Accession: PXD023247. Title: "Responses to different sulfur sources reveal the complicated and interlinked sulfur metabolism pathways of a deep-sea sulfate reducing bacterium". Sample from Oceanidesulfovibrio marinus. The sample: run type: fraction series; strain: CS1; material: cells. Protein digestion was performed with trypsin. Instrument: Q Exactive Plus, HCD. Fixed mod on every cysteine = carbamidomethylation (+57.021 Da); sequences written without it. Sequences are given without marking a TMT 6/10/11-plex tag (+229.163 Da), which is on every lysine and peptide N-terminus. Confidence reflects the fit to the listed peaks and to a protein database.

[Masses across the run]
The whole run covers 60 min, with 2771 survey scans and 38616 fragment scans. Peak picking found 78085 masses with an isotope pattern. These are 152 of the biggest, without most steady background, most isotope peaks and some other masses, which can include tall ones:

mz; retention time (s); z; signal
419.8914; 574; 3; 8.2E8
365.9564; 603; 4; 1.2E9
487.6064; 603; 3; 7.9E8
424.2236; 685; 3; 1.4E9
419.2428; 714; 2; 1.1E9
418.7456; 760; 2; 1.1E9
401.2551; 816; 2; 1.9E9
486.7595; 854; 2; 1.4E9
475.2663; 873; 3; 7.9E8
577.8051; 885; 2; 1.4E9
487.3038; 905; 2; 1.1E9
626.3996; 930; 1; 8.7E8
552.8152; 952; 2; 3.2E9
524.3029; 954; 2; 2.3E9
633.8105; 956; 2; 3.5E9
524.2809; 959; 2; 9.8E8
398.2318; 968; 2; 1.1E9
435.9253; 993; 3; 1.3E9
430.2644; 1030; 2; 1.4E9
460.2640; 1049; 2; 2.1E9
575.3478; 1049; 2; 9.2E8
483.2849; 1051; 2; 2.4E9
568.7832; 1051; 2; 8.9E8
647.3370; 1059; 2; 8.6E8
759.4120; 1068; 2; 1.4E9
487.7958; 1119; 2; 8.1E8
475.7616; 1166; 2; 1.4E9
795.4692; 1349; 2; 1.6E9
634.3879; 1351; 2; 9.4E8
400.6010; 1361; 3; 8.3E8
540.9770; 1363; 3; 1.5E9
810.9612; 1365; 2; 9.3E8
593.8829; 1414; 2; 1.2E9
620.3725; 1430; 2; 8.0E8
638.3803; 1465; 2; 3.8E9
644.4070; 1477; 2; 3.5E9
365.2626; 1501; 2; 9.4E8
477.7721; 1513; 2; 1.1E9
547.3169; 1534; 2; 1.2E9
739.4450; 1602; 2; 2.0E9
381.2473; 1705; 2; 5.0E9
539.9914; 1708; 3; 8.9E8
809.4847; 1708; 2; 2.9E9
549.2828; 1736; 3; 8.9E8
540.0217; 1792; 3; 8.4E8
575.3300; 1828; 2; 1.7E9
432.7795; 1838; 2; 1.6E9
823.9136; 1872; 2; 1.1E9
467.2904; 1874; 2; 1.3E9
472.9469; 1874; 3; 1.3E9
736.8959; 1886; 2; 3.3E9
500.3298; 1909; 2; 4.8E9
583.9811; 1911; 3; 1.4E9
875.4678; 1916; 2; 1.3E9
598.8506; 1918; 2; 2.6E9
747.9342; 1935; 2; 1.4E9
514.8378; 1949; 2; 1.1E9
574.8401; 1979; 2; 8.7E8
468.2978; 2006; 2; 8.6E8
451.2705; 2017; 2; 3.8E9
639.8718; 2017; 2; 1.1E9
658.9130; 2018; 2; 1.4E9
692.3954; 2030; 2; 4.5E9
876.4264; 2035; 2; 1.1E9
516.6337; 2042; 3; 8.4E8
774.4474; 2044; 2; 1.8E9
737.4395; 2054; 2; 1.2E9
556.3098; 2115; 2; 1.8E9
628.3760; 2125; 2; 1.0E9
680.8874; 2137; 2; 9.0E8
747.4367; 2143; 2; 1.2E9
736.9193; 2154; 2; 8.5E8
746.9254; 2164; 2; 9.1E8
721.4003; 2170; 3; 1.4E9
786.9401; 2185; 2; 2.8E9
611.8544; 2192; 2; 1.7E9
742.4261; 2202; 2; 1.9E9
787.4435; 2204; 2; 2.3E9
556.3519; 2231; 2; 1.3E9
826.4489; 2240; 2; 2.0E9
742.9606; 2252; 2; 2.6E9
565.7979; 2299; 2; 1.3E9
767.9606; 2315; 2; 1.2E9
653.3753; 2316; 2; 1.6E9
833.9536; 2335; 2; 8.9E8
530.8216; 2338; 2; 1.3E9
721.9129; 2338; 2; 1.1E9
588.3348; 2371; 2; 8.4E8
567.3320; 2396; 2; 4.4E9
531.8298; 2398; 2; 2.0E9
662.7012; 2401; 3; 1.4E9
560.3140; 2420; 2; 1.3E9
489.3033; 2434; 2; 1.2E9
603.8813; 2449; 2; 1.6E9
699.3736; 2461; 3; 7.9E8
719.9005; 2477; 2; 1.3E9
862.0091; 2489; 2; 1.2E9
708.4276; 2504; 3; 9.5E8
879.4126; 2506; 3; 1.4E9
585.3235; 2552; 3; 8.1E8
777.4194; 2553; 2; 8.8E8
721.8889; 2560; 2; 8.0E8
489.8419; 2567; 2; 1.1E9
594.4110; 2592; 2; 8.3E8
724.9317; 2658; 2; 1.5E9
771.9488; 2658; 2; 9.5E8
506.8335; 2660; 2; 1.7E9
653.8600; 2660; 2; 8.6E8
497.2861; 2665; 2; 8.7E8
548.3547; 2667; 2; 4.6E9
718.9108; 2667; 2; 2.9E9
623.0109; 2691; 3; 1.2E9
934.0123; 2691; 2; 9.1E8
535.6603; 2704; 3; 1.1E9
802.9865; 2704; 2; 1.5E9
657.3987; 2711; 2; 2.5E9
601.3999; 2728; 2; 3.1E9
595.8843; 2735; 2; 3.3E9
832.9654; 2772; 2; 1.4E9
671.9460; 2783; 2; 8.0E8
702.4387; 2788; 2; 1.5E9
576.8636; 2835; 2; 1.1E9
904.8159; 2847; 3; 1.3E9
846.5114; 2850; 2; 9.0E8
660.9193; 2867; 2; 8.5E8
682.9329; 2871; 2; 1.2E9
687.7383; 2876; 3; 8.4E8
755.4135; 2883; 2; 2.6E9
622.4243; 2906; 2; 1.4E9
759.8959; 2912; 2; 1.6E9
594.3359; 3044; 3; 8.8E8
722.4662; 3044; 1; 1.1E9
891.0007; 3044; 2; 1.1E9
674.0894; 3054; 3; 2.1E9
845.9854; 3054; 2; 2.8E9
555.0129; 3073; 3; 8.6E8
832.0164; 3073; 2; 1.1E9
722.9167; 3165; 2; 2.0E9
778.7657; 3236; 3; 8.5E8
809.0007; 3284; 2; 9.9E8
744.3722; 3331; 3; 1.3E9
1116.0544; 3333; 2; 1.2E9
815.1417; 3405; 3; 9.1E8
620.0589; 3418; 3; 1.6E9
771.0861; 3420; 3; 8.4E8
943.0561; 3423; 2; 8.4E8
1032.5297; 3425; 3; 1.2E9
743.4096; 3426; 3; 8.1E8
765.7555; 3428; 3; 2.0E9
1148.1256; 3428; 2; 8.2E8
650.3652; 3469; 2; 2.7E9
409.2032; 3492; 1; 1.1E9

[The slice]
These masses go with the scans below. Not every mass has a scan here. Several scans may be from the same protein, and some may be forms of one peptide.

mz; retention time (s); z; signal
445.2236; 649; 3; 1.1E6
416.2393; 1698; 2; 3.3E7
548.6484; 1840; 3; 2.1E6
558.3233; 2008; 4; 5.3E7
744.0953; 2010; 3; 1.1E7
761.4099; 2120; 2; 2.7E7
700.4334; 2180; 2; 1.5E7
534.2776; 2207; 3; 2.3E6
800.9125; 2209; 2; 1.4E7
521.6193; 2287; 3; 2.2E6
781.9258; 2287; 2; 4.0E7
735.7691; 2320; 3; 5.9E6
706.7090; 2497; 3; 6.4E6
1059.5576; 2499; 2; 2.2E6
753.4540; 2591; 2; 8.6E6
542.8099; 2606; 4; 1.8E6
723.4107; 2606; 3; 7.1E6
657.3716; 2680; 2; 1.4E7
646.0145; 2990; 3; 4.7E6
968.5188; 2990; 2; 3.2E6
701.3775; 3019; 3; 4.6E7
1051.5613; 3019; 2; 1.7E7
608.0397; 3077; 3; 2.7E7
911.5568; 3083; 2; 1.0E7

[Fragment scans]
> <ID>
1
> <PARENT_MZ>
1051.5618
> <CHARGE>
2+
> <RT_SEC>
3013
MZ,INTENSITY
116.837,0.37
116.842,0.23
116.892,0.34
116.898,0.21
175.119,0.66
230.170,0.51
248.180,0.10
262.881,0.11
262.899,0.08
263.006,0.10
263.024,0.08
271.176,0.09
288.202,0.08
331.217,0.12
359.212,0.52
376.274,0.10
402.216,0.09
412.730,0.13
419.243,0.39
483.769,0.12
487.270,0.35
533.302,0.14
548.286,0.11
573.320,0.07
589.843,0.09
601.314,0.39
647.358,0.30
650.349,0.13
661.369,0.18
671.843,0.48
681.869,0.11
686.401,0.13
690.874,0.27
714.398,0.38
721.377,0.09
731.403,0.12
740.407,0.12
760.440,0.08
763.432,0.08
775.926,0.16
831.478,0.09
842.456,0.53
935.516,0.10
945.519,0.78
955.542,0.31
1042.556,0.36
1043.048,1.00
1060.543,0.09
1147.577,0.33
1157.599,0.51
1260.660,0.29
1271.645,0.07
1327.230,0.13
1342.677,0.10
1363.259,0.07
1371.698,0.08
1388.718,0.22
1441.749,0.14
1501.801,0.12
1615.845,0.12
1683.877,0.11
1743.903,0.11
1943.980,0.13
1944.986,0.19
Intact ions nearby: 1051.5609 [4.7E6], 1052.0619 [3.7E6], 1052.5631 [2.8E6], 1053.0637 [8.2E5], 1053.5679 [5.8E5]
Fragment assignments: y1 175.119 | y2 288.202 | y3 419.243 | y4 548.286 | y5 661.369 | y6 760.440 | y7 831.478 | y8 945.519 | y9 1060.543 | y10 1147.577 | y11 1260.660 | y12 1388.718 | y13 1501.801 | y14 1615.845 | y15 1743.903 | b1 359.212 | b2 487.270 | b3 601.314 | b4 714.398 | b5 842.456 | b6 955.542 | b8 1157.599 | b9 1271.645 | b10 1342.677 | b11 1441.749 | b13 1683.877 | y2-NH3 271.176 | y3-NH3 402.216 | y12-NH3 1371.698 | a1 331.217 | a3 573.320 | a4 686.401 | prec-NH3++ 1043.048 | intact tag 230.170
Call: EQNLQLSDNAVLEMIR (prob. 0.99)

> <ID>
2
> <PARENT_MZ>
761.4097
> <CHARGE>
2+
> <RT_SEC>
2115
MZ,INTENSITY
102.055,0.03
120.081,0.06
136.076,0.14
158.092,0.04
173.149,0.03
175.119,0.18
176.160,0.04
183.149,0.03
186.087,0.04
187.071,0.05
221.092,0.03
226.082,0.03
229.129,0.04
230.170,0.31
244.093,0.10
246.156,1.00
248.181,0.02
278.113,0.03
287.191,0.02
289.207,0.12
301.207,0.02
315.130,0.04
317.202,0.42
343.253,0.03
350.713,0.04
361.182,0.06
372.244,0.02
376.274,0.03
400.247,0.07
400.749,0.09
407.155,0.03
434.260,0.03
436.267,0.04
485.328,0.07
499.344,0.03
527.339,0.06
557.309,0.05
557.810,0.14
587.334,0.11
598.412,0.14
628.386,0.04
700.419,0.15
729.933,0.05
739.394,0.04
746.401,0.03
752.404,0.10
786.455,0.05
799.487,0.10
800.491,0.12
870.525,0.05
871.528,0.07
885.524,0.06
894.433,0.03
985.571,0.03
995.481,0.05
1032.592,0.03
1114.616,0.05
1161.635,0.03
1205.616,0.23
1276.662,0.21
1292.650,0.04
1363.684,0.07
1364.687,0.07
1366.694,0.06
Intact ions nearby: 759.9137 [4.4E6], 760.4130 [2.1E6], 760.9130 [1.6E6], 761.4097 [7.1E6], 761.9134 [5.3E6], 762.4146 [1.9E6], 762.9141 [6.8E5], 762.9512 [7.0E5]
Fragment assignments: y1 175.119 | y2 246.156 | y3 361.182 | y8 1205.616 | b1 317.202 | b5 1032.592 | b6 1161.635 | b7 1276.662 | y1-NH3 158.092 | y2-NH3 229.129 | a1 289.207 | prec-H2O++ 752.404 | internal DA 187.071 | Imm-E 102.055 | intact tag 230.170
Call: SKNM[Oxidation]PEDAR (prob. 0.50)

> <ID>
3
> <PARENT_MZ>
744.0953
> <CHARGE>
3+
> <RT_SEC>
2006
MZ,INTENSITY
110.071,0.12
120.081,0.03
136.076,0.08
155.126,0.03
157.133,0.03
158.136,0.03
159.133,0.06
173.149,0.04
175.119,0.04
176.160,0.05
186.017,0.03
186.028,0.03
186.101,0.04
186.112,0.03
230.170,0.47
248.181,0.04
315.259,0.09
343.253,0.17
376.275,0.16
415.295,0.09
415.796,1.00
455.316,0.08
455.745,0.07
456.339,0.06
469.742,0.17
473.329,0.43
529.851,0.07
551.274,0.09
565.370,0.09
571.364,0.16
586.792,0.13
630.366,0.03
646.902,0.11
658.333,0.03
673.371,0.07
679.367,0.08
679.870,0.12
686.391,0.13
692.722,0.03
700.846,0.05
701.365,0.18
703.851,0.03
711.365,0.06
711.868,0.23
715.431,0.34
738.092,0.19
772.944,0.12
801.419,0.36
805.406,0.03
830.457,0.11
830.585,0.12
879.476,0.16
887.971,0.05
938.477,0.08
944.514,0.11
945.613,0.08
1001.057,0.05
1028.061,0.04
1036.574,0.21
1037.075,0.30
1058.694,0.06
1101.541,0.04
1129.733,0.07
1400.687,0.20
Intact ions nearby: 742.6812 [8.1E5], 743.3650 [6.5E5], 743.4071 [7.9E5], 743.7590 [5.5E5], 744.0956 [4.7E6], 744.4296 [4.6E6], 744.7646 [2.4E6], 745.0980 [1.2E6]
Fragment assignments: y1 376.275 | y2 473.329 | y3 830.585 | y3++ 415.796 | y4 945.613 | y5 1058.694 | y5++ 529.851 | y6 1129.733 | y6++ 565.370 | y7++ 646.902 | y8++ 715.431 | y9++ 772.944 | y10++ 830.457 | y11++ 887.971 | y12++ 944.514 | b1 343.253 | b2 456.339 | b3 571.364 | b4 686.391 | b5 801.419 | b6 938.477 | b6++ 469.742 | b7 1101.541 | b7++ 551.274 | b8++ 586.792 | b10 1400.687 | b10++ 700.846 | b11++ 879.476 | y2-H2O 455.316 | a1 315.259 | prec-H2O+++ 738.092 | Imm-H 110.071 | Imm-Y 136.076 | intact tag 230.170
Call: ILDDDHYALDKPK (prob. 0.99)

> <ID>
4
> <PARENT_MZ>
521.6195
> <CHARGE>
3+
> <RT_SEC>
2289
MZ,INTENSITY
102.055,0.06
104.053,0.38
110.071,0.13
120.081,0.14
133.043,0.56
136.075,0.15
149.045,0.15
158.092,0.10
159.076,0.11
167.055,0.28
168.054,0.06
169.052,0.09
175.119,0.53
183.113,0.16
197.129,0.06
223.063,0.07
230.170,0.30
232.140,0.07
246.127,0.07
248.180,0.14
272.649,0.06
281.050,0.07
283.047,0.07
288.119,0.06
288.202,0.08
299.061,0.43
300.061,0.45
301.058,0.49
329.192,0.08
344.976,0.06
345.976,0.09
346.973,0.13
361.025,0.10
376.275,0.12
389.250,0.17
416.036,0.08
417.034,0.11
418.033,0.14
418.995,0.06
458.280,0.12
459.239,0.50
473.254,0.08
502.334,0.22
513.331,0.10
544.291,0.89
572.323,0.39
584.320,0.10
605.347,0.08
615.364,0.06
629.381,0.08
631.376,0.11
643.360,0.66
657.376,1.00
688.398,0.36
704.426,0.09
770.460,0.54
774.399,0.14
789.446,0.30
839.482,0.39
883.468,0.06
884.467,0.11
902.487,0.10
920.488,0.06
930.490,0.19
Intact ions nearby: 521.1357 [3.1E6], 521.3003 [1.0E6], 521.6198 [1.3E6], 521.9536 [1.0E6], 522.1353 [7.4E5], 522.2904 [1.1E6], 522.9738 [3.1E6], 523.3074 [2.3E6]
Fragment assignments: y1 175.119 | y2 288.202 | y3 389.250 | y4 502.334 | y5 631.376 | y6 688.398 | y7 789.446 | y8 920.488 | b2 459.239 | b3 572.323 | b4 643.360 | b5 774.399 | y1-NH3 158.092 | y10-NH3++ 544.291 | a4 615.364 | internal TGE 288.119 | Imm-E 102.055 | Imm-M 104.053 | intact tag 230.170
Call: NDLAMTGEITLR (prob. 0.99)

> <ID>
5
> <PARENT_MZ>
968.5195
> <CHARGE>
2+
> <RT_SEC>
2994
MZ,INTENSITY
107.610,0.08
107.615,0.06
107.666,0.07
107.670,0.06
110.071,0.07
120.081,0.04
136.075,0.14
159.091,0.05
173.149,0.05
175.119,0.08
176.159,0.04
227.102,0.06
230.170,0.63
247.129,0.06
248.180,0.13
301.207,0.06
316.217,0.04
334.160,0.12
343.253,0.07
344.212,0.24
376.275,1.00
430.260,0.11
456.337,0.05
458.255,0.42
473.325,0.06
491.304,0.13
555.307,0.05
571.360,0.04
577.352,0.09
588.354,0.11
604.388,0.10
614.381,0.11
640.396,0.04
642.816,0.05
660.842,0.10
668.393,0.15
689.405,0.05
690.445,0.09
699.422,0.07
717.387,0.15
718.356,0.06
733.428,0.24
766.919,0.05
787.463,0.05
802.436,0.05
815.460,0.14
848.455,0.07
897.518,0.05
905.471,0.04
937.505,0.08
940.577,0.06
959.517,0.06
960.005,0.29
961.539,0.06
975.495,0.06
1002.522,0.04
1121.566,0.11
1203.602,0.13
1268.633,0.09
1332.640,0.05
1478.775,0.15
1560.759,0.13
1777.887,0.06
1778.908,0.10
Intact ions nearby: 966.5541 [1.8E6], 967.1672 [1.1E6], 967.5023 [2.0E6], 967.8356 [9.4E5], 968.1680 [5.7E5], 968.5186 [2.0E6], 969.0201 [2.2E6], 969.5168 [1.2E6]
Fragment assignments: y1 376.275 | y2 491.304 | y3 604.388 | y4 733.428 | y5 848.455 | y6 961.539 | y7 1121.566 | y8 1268.633 | y10 1478.775 | b1 344.212 | b2 458.255 | b3 555.307 | b4 668.393 | b5 815.460 | b6 975.495 | b8 1203.602 | b9 1332.640 | b11 1560.759 | a1 316.217 | a2 430.260 | a4 640.396 | a5 787.463 | prec-H2O++ 959.517 | prec-NH3++ 960.005 | Imm-F 120.081 | intact tag 230.170
Call: NNPLFCLDEIDK (prob. 0.99)

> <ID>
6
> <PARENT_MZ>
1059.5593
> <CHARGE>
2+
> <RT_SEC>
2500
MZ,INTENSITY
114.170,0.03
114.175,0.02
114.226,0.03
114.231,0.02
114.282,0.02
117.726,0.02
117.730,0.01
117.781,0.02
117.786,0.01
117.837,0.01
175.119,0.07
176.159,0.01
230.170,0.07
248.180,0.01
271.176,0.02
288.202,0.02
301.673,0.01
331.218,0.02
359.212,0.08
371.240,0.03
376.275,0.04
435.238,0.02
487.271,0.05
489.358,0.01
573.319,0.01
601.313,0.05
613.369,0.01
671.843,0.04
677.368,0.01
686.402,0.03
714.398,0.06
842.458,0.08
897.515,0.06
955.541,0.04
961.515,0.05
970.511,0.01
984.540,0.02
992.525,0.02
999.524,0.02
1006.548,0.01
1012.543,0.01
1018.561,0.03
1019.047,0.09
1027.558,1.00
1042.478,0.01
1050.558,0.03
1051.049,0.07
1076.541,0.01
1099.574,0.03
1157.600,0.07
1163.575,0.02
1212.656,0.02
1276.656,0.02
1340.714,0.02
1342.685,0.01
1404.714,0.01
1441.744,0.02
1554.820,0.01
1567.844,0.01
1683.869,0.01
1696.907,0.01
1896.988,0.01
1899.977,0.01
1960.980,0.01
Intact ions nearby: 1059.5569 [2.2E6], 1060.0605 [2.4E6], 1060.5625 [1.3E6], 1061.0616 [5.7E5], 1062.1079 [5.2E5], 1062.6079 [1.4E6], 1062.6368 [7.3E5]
Against scan 1, the neutral mass is about 15.99 Da heavier. The peaks in common include that scan's b5, b6, b8, b10, b11, b13, y1 and y2. Shifted by that mass: scan 1's y3 to 435.238, y5 to 677.368, y8 to 961.515, y9 to 1076.541, y10 to 1163.575.
Fragment assignments: y1 175.119 | y2 288.202 | y3 435.238 | y5 677.368 | y8 961.515 | y9 1076.541 | y10 1163.575 | y11 1276.656 | y12 1404.714 | b1 359.212 | b2 487.271 | b3 601.313 | b4 714.398 | b5 842.458 | b6 955.541 | b8 1157.600 | b10 1342.685 | b11 1441.744 | b12 1554.820 | b13 1683.869 | y2-NH3 271.176 | y3-CH4SO 371.240 | y5-CH4SO 613.369 | y8-CH4SO 897.515 | y9-CH4SO 1012.543 | y10-CH4SO 1099.574 | y11-CH4SO 1212.656 | y12-CH4SO 1340.714 | y14-CH4SO 1567.844 | a1 331.218 | a3 573.319 | a4 686.402 | prec-CH4SO++ 1027.558 | prec-H2O++ 1050.558 | prec-NH3++ 1051.049 | intact tag 230.170
Call: EQNLQLSDNAVLEM[Oxidation]IR (prob. 0.99)

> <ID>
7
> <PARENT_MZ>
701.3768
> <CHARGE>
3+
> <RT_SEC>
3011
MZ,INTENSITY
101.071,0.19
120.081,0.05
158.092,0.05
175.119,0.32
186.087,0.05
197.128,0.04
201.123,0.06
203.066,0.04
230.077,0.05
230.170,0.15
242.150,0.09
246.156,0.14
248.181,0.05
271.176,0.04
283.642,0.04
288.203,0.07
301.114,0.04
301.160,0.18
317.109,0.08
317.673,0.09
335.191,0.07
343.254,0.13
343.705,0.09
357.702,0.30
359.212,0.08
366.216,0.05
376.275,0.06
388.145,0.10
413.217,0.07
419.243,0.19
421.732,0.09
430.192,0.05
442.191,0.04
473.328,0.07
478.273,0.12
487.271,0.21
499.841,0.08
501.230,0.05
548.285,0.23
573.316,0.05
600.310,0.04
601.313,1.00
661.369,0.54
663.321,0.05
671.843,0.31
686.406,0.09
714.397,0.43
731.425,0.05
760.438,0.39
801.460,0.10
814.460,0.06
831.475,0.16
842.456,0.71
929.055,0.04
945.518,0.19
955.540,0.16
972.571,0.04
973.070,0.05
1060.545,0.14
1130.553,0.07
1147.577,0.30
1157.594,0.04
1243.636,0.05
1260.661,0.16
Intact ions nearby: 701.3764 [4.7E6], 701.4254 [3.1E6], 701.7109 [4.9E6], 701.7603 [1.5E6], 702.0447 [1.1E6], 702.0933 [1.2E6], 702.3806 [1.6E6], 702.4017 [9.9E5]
Same neutral mass as scan 1, at another charge and at about the same time. Recurring here: that scan's y4, y5, y6, y7, y8, y9, y10 and y11.
Fragment assignments: y1 175.119 | y2 288.203 | y3 419.243 | y4 548.285 | y5 661.369 | y6 760.438 | y7 831.475 | y8 945.518 | y9 1060.545 | y10 1147.577 | y11 1260.661 | b1 359.212 | b2 487.271 | b3 601.313 | b4 714.397 | b5 842.456 | b6 955.540 | b8 1157.594 | y1-NH3 158.092 | y2-NH3 271.176 | y10-NH3 1130.553 | y11-NH3 1243.636 | a3 573.316 | a4 686.406 | a5 814.460 | internal NA 186.087 | internal LS 201.123 | internal SD 203.066 | internal DN 230.077 | internal LQ 242.150 | internal DNA 301.114 | internal SDN 317.109 | internal SDNA 388.145 | internal LSDN 430.192 | Imm-Q 101.071 | intact tag 230.170
Call: EQNLQLSDNAVLEMIR (prob. 0.99)

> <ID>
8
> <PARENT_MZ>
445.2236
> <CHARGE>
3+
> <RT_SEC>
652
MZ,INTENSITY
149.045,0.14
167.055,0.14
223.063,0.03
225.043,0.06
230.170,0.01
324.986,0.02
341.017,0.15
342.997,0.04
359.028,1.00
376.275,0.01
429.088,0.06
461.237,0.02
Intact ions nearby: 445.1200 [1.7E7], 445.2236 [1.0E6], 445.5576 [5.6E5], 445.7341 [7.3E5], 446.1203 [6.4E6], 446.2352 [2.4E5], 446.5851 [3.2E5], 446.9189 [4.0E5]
Fragment assignments: b2 461.237 | intact tag 230.170
Call: CALETAM[Oxidation]HR (prob. 0.60)

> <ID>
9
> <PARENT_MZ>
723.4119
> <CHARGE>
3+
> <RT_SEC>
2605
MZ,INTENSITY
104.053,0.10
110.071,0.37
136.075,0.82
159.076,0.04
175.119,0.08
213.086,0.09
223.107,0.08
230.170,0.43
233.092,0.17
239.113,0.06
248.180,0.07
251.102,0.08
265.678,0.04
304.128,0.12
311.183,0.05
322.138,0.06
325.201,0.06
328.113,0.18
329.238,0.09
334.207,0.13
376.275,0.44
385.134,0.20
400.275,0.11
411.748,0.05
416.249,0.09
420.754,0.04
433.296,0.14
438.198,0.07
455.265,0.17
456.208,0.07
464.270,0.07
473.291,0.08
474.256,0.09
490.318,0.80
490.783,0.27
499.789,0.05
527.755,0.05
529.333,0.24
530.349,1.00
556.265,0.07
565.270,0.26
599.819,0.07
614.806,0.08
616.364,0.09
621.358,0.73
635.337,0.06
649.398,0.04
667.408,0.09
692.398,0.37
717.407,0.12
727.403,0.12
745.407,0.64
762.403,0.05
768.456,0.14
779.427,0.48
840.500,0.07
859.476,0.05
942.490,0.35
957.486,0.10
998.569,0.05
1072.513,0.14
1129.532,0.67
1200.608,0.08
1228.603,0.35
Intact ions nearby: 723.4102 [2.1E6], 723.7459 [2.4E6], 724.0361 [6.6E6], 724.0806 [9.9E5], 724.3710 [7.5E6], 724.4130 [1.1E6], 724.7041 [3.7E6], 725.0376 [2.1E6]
Fragment assignments: y1 376.275 | y2 433.296 | y3 530.349 | y3++ 265.678 | y4 667.408 | y4++ 334.207 | y5 768.456 | b1 329.238 | b2 400.275 | b6 840.500 | b8 998.569 | y4-H2O 649.398 | prec-H2O+++ 717.407 | Imm-M 104.053 | Imm-H 110.071 | intact tag 230.170
Call: VAPETISAMSALTHPGK (prob. 0.99)
Likely co-fragmented peptide: WISEPDDGVYSAMNK [z=3] - y2 490.318 | b2 529.333 | b3 616.364 | y3 621.358 | y4 692.398 | b4 745.407 | y5 779.427 | y6 942.490 | b6 957.486 | b7 1072.513 | b8 1129.532 | b9 1228.603

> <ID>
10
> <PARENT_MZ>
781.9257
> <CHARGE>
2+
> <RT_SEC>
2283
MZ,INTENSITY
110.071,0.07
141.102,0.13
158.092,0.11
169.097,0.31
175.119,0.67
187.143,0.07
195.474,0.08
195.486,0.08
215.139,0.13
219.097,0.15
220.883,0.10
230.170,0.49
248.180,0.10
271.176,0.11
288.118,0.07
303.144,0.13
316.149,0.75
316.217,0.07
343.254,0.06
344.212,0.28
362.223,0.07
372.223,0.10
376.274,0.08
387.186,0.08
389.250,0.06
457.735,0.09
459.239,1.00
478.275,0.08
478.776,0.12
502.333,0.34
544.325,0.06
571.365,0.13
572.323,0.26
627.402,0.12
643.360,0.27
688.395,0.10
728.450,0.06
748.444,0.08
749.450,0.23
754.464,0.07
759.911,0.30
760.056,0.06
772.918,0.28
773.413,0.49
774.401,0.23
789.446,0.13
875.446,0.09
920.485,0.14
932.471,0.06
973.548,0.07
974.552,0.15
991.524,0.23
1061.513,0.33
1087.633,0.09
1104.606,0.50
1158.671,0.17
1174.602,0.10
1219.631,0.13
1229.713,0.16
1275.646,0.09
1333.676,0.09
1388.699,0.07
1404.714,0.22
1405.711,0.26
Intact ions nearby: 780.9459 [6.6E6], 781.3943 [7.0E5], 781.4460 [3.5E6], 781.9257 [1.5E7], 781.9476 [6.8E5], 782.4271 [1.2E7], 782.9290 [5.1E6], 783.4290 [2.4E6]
The same neutral mass as scan 4, at another charge and at about the same time. Shared peaks include that scan's b4, b5, y1, y3, y4, y6, y7 and y8.
Fragment assignments: y1 175.119 | y3 389.250 | y4 502.333 | y6 688.395 | y7 789.446 | y8 920.485 | y9 991.524 | y10 1104.606 | y11 1219.631 | b1 344.212 | b2 459.239 | b3 572.323 | b4 643.360 | b5 774.401 | b6 875.446 | b7 932.471 | b8 1061.513 | b9 1174.602 | b10 1275.646 | y1-NH3 158.092 | y2-NH3 271.176 | y3-NH3 372.223 | a1 316.217 | a3 544.325 | prec-H2O++ 772.918 | prec-NH3++ 773.413 | internal IT-CO 187.143 | internal IT 215.139 | internal TGE 288.118 | intact tag 230.170
Call: NDLAMTGEITLR (prob. 0.99)

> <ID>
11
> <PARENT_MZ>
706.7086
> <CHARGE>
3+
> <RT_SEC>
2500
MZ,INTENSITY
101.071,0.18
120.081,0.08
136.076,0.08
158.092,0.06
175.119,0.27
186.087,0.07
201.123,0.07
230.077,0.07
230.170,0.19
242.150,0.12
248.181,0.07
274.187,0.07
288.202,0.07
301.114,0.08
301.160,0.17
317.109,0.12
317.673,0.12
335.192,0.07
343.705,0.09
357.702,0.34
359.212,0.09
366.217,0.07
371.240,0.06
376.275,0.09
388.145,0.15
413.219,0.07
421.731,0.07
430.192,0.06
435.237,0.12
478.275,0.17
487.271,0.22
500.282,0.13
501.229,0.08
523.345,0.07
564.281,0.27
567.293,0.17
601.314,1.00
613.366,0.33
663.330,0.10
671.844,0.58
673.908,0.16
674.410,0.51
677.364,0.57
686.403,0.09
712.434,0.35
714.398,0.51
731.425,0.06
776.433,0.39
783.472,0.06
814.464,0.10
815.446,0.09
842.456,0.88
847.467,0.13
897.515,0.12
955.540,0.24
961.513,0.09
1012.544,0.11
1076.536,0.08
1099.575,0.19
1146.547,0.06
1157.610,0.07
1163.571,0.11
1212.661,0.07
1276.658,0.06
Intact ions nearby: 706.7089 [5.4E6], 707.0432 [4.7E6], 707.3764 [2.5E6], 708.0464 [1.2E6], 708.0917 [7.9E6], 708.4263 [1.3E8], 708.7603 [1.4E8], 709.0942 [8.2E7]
The same neutral mass as scan 6, at another charge and at about the same time. Shared peaks include scan 6's y1, y2, y3, y5, y8, y9, y10 and y11.
Fragment assignments: y1 175.119 | y2 288.202 | y3 435.237 | y4 564.281 | y5 677.364 | y6 776.433 | y7 847.467 | y8 961.513 | y9 1076.536 | y10 1163.571 | y11 1276.658 | b1 359.212 | b2 487.271 | b3 601.314 | b4 714.398 | b5 842.456 | b6 955.540 | y1-NH3 158.092 | y3-CH4SO 371.240 | y4-CH4SO 500.282 | y5-CH4SO 613.366 | y6-CH4SO 712.434 | y7-CH4SO 783.472 | y8-CH4SO 897.515 | y9-CH4SO 1012.544 | y10-CH4SO 1099.575 | y10-NH3 1146.547 | y11-CH4SO 1212.661 | a4 686.403 | a5 814.464 | internal NA 186.087 | internal LS 201.123 | internal DN 230.077 | internal LQ 242.150 | internal DNA 301.114 | internal SDN 317.109 | internal SDNA 388.145 | internal LSDN 430.192 | Imm-Q 101.071 | intact tag 230.170
Call: EQNLQLSDNAVLEM[Oxidation]IR (prob. 0.99)

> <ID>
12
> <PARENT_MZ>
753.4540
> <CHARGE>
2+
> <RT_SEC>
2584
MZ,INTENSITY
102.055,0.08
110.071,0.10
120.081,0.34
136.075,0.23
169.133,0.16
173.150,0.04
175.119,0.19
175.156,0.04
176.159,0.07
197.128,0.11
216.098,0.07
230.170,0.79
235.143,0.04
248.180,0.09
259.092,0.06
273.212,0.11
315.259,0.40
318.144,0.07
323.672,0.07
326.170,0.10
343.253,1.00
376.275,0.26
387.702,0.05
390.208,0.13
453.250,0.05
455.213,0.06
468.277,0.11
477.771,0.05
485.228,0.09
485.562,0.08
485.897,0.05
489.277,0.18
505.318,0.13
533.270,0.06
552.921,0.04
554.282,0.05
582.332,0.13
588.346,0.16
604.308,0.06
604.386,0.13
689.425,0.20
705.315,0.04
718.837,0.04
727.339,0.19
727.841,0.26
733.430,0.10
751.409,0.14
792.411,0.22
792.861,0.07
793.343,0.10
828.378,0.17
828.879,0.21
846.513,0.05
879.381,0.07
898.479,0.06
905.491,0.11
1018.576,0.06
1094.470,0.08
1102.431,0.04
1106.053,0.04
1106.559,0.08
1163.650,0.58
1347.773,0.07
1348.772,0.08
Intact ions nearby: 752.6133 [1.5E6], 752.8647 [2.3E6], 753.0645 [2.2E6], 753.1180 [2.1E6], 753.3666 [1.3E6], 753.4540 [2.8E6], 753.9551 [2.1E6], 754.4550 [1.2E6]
Fragment assignments: y1 376.275 | y2 505.318 | y3 604.386 | y4 733.430 | y5 846.513 | y8 1163.650 | y8++ 582.332 | b1 343.253 | a1 315.259 | internal PGY 318.144 | Imm-E 102.055 | Imm-Y 136.075 | intact tag 230.170
Call: LPGYLEVEK (prob. 0.98)

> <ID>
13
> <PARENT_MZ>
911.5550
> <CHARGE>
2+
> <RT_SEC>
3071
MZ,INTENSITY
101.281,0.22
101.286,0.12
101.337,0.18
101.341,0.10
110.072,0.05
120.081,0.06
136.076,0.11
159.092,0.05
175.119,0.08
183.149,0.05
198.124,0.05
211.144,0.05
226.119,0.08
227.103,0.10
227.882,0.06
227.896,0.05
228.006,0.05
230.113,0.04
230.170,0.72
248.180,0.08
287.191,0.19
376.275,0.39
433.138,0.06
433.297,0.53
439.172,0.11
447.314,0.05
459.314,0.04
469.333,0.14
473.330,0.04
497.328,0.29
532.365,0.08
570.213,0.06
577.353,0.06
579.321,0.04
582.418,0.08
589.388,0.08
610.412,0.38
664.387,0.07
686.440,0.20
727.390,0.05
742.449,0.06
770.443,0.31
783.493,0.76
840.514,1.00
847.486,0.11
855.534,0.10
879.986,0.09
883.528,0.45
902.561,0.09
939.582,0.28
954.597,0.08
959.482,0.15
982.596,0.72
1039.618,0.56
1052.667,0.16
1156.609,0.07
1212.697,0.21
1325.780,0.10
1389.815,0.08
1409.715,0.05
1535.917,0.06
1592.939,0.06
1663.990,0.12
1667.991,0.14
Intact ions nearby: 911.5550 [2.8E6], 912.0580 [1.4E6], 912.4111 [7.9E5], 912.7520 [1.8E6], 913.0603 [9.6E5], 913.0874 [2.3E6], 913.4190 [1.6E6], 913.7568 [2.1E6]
Fragment assignments: y1 376.275 | y2 433.297 | y3 532.365 | y4 589.388 | y5 686.440 | y6 783.493 | y7 840.514 | y8 939.582 | y9 1052.667 | y10 1212.697 | y11 1325.780 | y13 1535.917 | b1 287.191 | b3 497.328 | b4 610.412 | b5 770.443 | b6 883.528 | b7 982.596 | b8 1039.618 | b12 1389.815 | a3 469.333 | a4 582.418 | a5 742.449 | a6 855.534 | a7 954.597 | internal PI-CO 183.149 | internal PI 211.144 | intact tag 230.170
Call: GPILCLVGPPGVGK (prob. 0.99)

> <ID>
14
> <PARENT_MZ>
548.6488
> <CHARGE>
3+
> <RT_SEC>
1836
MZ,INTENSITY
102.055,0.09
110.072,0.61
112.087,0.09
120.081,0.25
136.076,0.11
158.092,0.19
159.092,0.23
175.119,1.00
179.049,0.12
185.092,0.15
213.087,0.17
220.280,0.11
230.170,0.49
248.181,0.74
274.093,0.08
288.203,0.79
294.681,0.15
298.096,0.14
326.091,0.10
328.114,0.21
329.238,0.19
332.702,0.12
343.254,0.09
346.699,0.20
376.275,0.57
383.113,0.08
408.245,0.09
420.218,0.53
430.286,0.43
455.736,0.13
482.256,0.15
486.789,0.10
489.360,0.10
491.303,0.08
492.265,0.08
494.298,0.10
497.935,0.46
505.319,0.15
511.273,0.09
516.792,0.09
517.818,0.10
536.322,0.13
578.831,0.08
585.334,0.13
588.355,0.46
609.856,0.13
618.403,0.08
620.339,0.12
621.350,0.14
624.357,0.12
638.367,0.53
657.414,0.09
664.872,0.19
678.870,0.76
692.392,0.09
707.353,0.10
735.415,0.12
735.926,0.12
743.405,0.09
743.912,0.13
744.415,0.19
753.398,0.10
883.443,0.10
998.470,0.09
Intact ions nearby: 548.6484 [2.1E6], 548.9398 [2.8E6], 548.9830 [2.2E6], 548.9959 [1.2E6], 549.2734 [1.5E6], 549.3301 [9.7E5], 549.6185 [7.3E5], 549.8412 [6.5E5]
Fragment assignments: y1 175.119 | y2 288.203 | b1 343.254 | b2 430.286 | b5 657.414 | b9++ 578.831 | b11++ 678.870 | b12++ 735.415 | y1-NH3 158.092 | Imm-E 102.055 | Imm-R-NH3 112.087 | intact tag 230.170
Call: LSLGGVRDEAEIR (prob. 0.99)

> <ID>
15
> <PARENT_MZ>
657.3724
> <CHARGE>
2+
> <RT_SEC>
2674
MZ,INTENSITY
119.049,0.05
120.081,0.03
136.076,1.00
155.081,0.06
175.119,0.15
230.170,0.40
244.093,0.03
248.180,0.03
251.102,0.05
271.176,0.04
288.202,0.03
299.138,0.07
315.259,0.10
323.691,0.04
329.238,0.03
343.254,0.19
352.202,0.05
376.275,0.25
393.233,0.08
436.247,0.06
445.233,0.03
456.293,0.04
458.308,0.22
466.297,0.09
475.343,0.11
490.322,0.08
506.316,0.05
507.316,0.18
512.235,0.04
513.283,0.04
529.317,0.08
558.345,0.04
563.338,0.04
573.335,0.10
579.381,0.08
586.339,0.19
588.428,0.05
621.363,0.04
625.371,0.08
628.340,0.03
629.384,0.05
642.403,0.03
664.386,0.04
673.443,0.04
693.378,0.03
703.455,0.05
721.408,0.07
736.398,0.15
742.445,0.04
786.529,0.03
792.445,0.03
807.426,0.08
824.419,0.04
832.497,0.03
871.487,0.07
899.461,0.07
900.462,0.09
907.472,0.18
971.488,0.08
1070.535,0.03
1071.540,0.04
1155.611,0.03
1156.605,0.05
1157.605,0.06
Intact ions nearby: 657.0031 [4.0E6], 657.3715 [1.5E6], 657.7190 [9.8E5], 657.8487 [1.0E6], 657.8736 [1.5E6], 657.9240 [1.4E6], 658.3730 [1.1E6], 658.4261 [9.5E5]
Fragment assignments: y1 175.119 | y5 693.378 | y6 824.419 | y7 971.488 | b1 343.254 | b2 490.322 | b3 621.363 | a1 315.259 | Imm-F 120.081 | Imm-Y 136.076 | intact tag 230.170
Call: LFMRQYAR (prob. 0.30)
Likely co-fragmented peptide: VHIYEPGLEDLVK [z=3] - y1 376.275 | b2 466.297 | y2 475.343 | b3 579.381 | y3 588.428 | y4 703.455 | b4 742.445 | y5 832.497 | b5 871.487

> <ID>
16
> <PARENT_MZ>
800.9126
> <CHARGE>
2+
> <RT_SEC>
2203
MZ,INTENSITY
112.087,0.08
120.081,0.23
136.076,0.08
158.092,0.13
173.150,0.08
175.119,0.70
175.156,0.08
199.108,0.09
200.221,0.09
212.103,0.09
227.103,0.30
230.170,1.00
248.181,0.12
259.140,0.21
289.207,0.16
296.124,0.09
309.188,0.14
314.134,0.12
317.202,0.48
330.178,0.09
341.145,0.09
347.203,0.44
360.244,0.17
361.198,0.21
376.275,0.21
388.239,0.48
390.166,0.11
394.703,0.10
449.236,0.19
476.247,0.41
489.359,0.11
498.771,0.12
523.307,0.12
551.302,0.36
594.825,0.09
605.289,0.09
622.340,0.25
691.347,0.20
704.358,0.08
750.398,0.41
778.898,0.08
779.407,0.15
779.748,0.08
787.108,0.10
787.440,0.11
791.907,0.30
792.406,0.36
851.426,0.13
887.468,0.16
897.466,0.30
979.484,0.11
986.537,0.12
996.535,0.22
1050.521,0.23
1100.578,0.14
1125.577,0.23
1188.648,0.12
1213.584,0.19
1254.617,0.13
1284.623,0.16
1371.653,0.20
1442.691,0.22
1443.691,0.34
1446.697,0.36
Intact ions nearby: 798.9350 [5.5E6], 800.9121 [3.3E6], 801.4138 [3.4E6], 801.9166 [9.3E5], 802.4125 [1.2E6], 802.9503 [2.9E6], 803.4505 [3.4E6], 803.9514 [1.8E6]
Fragment assignments: y1 175.119 | y3 347.203 | y4 476.247 | y5 605.289 | y6 704.358 | y7 851.426 | y8 979.484 | y9 1050.521 | y10 1213.584 | y11 1284.623 | b1 317.202 | b2 388.239 | b3 551.302 | b4 622.340 | b5 750.398 | b6 897.466 | b7 996.535 | b8 1125.577 | b9 1254.617 | y1-NH3 158.092 | y2-NH3 259.140 | y3-NH3 330.178 | a1 289.207 | a2 360.244 | a3 523.307 | prec-H2O++ 791.907 | prec-NH3++ 792.406 | Imm-R-NH3 112.087 | Imm-F 120.081 | Imm-Y 136.076 | intact tag 230.170
Call: SAYAQFVEEATR (prob. 0.99)

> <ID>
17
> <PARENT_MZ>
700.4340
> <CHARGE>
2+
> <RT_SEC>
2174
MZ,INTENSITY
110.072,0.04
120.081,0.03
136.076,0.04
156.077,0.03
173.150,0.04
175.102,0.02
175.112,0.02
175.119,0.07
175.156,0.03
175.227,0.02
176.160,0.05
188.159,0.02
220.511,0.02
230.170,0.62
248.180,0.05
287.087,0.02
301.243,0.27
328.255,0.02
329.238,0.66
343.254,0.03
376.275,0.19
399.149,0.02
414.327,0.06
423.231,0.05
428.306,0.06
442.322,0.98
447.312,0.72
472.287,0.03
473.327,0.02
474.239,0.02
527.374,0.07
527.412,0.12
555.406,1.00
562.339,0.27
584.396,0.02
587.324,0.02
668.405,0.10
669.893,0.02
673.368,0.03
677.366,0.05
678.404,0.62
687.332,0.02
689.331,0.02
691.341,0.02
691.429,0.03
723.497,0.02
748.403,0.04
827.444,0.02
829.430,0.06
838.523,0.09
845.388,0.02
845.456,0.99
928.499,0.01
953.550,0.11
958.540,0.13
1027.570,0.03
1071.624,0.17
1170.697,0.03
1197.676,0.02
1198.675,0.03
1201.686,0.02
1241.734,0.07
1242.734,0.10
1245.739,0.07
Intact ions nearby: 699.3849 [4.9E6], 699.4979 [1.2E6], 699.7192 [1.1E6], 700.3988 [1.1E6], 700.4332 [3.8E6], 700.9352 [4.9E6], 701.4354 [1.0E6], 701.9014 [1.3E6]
Fragment assignments: y1 376.275 | y2 447.312 | y3 562.339 | y4 677.366 | y5 748.403 | y6 845.456 | y6++ 423.231 | y7 958.540 | y8 1071.624 | b1 329.238 | b2 442.322 | b3 555.406 | b5 723.497 | b6 838.523 | b7 953.550 | y6-H2O 827.444 | a1 301.243 | a2 414.327 | a3 527.412 | prec-H2O++ 691.429 | internal PADN[Deamidated] 399.149 | intact tag 230.170
Call: VLIPADN[Deamidated]AK (prob. 0.99)

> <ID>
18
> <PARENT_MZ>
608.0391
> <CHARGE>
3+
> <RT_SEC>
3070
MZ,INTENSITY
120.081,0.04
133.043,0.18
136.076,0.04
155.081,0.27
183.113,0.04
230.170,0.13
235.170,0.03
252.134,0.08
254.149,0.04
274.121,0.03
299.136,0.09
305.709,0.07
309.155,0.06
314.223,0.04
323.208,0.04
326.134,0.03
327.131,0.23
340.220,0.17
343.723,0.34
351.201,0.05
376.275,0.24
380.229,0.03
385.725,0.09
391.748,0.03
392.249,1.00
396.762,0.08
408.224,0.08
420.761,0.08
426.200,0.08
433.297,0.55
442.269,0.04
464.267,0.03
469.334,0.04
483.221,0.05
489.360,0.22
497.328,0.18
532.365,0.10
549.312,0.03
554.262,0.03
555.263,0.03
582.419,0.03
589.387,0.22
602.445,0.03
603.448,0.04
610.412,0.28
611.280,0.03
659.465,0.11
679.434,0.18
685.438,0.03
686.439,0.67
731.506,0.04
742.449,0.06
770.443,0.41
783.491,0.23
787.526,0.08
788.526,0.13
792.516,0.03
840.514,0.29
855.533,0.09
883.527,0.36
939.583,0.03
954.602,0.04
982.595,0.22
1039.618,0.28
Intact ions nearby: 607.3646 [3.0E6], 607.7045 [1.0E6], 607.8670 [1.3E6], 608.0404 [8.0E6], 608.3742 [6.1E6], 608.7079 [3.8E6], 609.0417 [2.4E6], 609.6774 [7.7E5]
The same neutral mass as scan 13, at another charge and at about the same time. The peaks in common include that scan's y1, y2, y3, y4, y5, y6, y7 and y8.
Fragment assignments: y1 376.275 | y2 433.297 | y3 532.365 | y4 589.387 | y5 686.439 | y5++ 343.723 | y6 783.491 | y6++ 392.249 | y7 840.514 | y7++ 420.761 | y8 939.583 | b3 497.328 | b4 610.412 | b5 770.443 | b6 883.527 | b7 982.595 | b8 1039.618 | a3 469.334 | a4 582.419 | a5 742.449 | a6 855.533 | a7 954.602 | internal GP 155.081 | internal GPP 252.134 | internal VGP 254.149 | internal LC 274.121 | internal GPPG 309.155 | internal VGPP 351.201 | internal PPGVG 408.224 | Imm-C(cam) 133.043 | intact tag 230.170
Call: GPILCLVGPPGVGK (prob. 0.99)

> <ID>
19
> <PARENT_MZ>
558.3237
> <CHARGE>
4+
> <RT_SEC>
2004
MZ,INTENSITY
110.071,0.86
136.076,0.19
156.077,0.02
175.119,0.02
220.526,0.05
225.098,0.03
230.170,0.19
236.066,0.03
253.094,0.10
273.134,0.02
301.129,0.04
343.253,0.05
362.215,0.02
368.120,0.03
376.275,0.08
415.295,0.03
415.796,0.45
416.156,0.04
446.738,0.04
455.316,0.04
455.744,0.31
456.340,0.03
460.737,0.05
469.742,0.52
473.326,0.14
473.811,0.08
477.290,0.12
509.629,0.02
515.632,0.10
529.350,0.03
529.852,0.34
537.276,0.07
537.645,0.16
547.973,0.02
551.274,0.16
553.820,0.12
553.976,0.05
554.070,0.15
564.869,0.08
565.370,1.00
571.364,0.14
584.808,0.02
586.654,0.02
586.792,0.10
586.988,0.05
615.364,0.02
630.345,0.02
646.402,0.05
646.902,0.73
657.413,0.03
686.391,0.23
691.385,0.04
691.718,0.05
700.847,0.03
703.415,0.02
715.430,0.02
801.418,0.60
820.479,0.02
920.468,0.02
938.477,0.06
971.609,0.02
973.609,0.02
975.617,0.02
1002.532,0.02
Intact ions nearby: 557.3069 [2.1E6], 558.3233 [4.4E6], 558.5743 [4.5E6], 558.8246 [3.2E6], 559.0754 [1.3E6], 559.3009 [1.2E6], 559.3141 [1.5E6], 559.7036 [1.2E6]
Same neutral mass as scan 3, at another charge and at about the same time. The peaks in common include that scan's b10++, y1, y2, y3++, y5++, y6++, y7++ and y8++.
Fragment assignments: y1 376.275 | y2 473.326 | y3++ 415.796 | y5++ 529.852 | y6++ 565.370 | y7++ 646.902 | y8++ 715.430 | y8+++ 477.290 | y9+++ 515.632 | y10+++ 553.976 | b1 343.253 | b2 456.340 | b3 571.364 | b4 686.391 | b5 801.418 | b6 938.477 | b6++ 469.742 | b7++ 551.274 | b8++ 586.792 | b10++ 700.847 | b11+++ 586.654 | y2-H2O 455.316 | b6-H2O 920.468 | b6-H2O++ 460.737 | prec-H2O++++ 553.820 | prec-NH3++++ 554.070 | internal DH-CO 225.098 | internal DH 253.094 | internal HY-CO 273.134 | internal HY 301.129 | internal DDH 368.120 | internal DHY 416.156 | internal ALDK 657.413 | Imm-H 110.071 | Imm-Y 136.076 | intact tag 230.170
Call: ILDDDHYALDKPK (prob. 0.99)

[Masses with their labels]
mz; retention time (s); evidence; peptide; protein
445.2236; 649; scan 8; CALETAM[Oxidation]HR (uncertain); Adenylyl-sulfate kinase (A0A6P1ZGY6), if the peptide is right
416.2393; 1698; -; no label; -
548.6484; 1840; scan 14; LSLGGVRDEAEIR; lon
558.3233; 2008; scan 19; ILDDDHYALDKPK; lon
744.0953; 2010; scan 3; ILDDDHYALDKPK; lon
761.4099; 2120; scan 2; SKNM[Oxidation]PEDAR (uncertain); lon, if the peptide is right
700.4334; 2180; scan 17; VLIPADN[Deamidated]AK; lon
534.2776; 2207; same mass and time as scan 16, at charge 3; SAYAQFVEEATR; Adenylyl-sulfate kinase (A0A6P1ZGY6)
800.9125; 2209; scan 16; SAYAQFVEEATR; Adenylyl-sulfate kinase (A0A6P1ZGY6)
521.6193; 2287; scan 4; NDLAMTGEITLR; lon
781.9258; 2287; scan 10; NDLAMTGEITLR; lon
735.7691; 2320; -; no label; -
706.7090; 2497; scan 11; EQNLQLSDNAVLEM[Oxidation]IR; lon
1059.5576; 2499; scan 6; EQNLQLSDNAVLEM[Oxidation]IR; lon
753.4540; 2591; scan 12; LPGYLEVEK; lon
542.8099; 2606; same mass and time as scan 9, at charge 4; VAPETISAMSALTHPGK; lon
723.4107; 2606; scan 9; VAPETISAMSALTHPGK; lon
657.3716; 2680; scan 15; LFMRQYAR (only a guess); Adenylyl-sulfate kinase (A0A6P1ZGY6), if the peptide is right
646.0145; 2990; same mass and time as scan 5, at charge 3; NNPLFCLDEIDK; lon
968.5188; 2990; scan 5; NNPLFCLDEIDK; lon
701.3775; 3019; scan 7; EQNLQLSDNAVLEMIR; lon
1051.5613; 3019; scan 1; EQNLQLSDNAVLEMIR; lon
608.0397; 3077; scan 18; GPILCLVGPPGVGK; lon
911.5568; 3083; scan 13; GPILCLVGPPGVGK; lon

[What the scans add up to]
- Scans 1, 3, 4, 5, 6, 7, 9, 10, 11, 12, 13, 14, 17, 18 and 19: 9 peptides of Lon protease (lon, A0ABX6NC79). These scans cover residues 160-176, 331-343, 361-374, 392-404, 428-439, 503-511, 531-546, 713-724 and 748-756 of its 822 residues. Scan 2 may belong here too.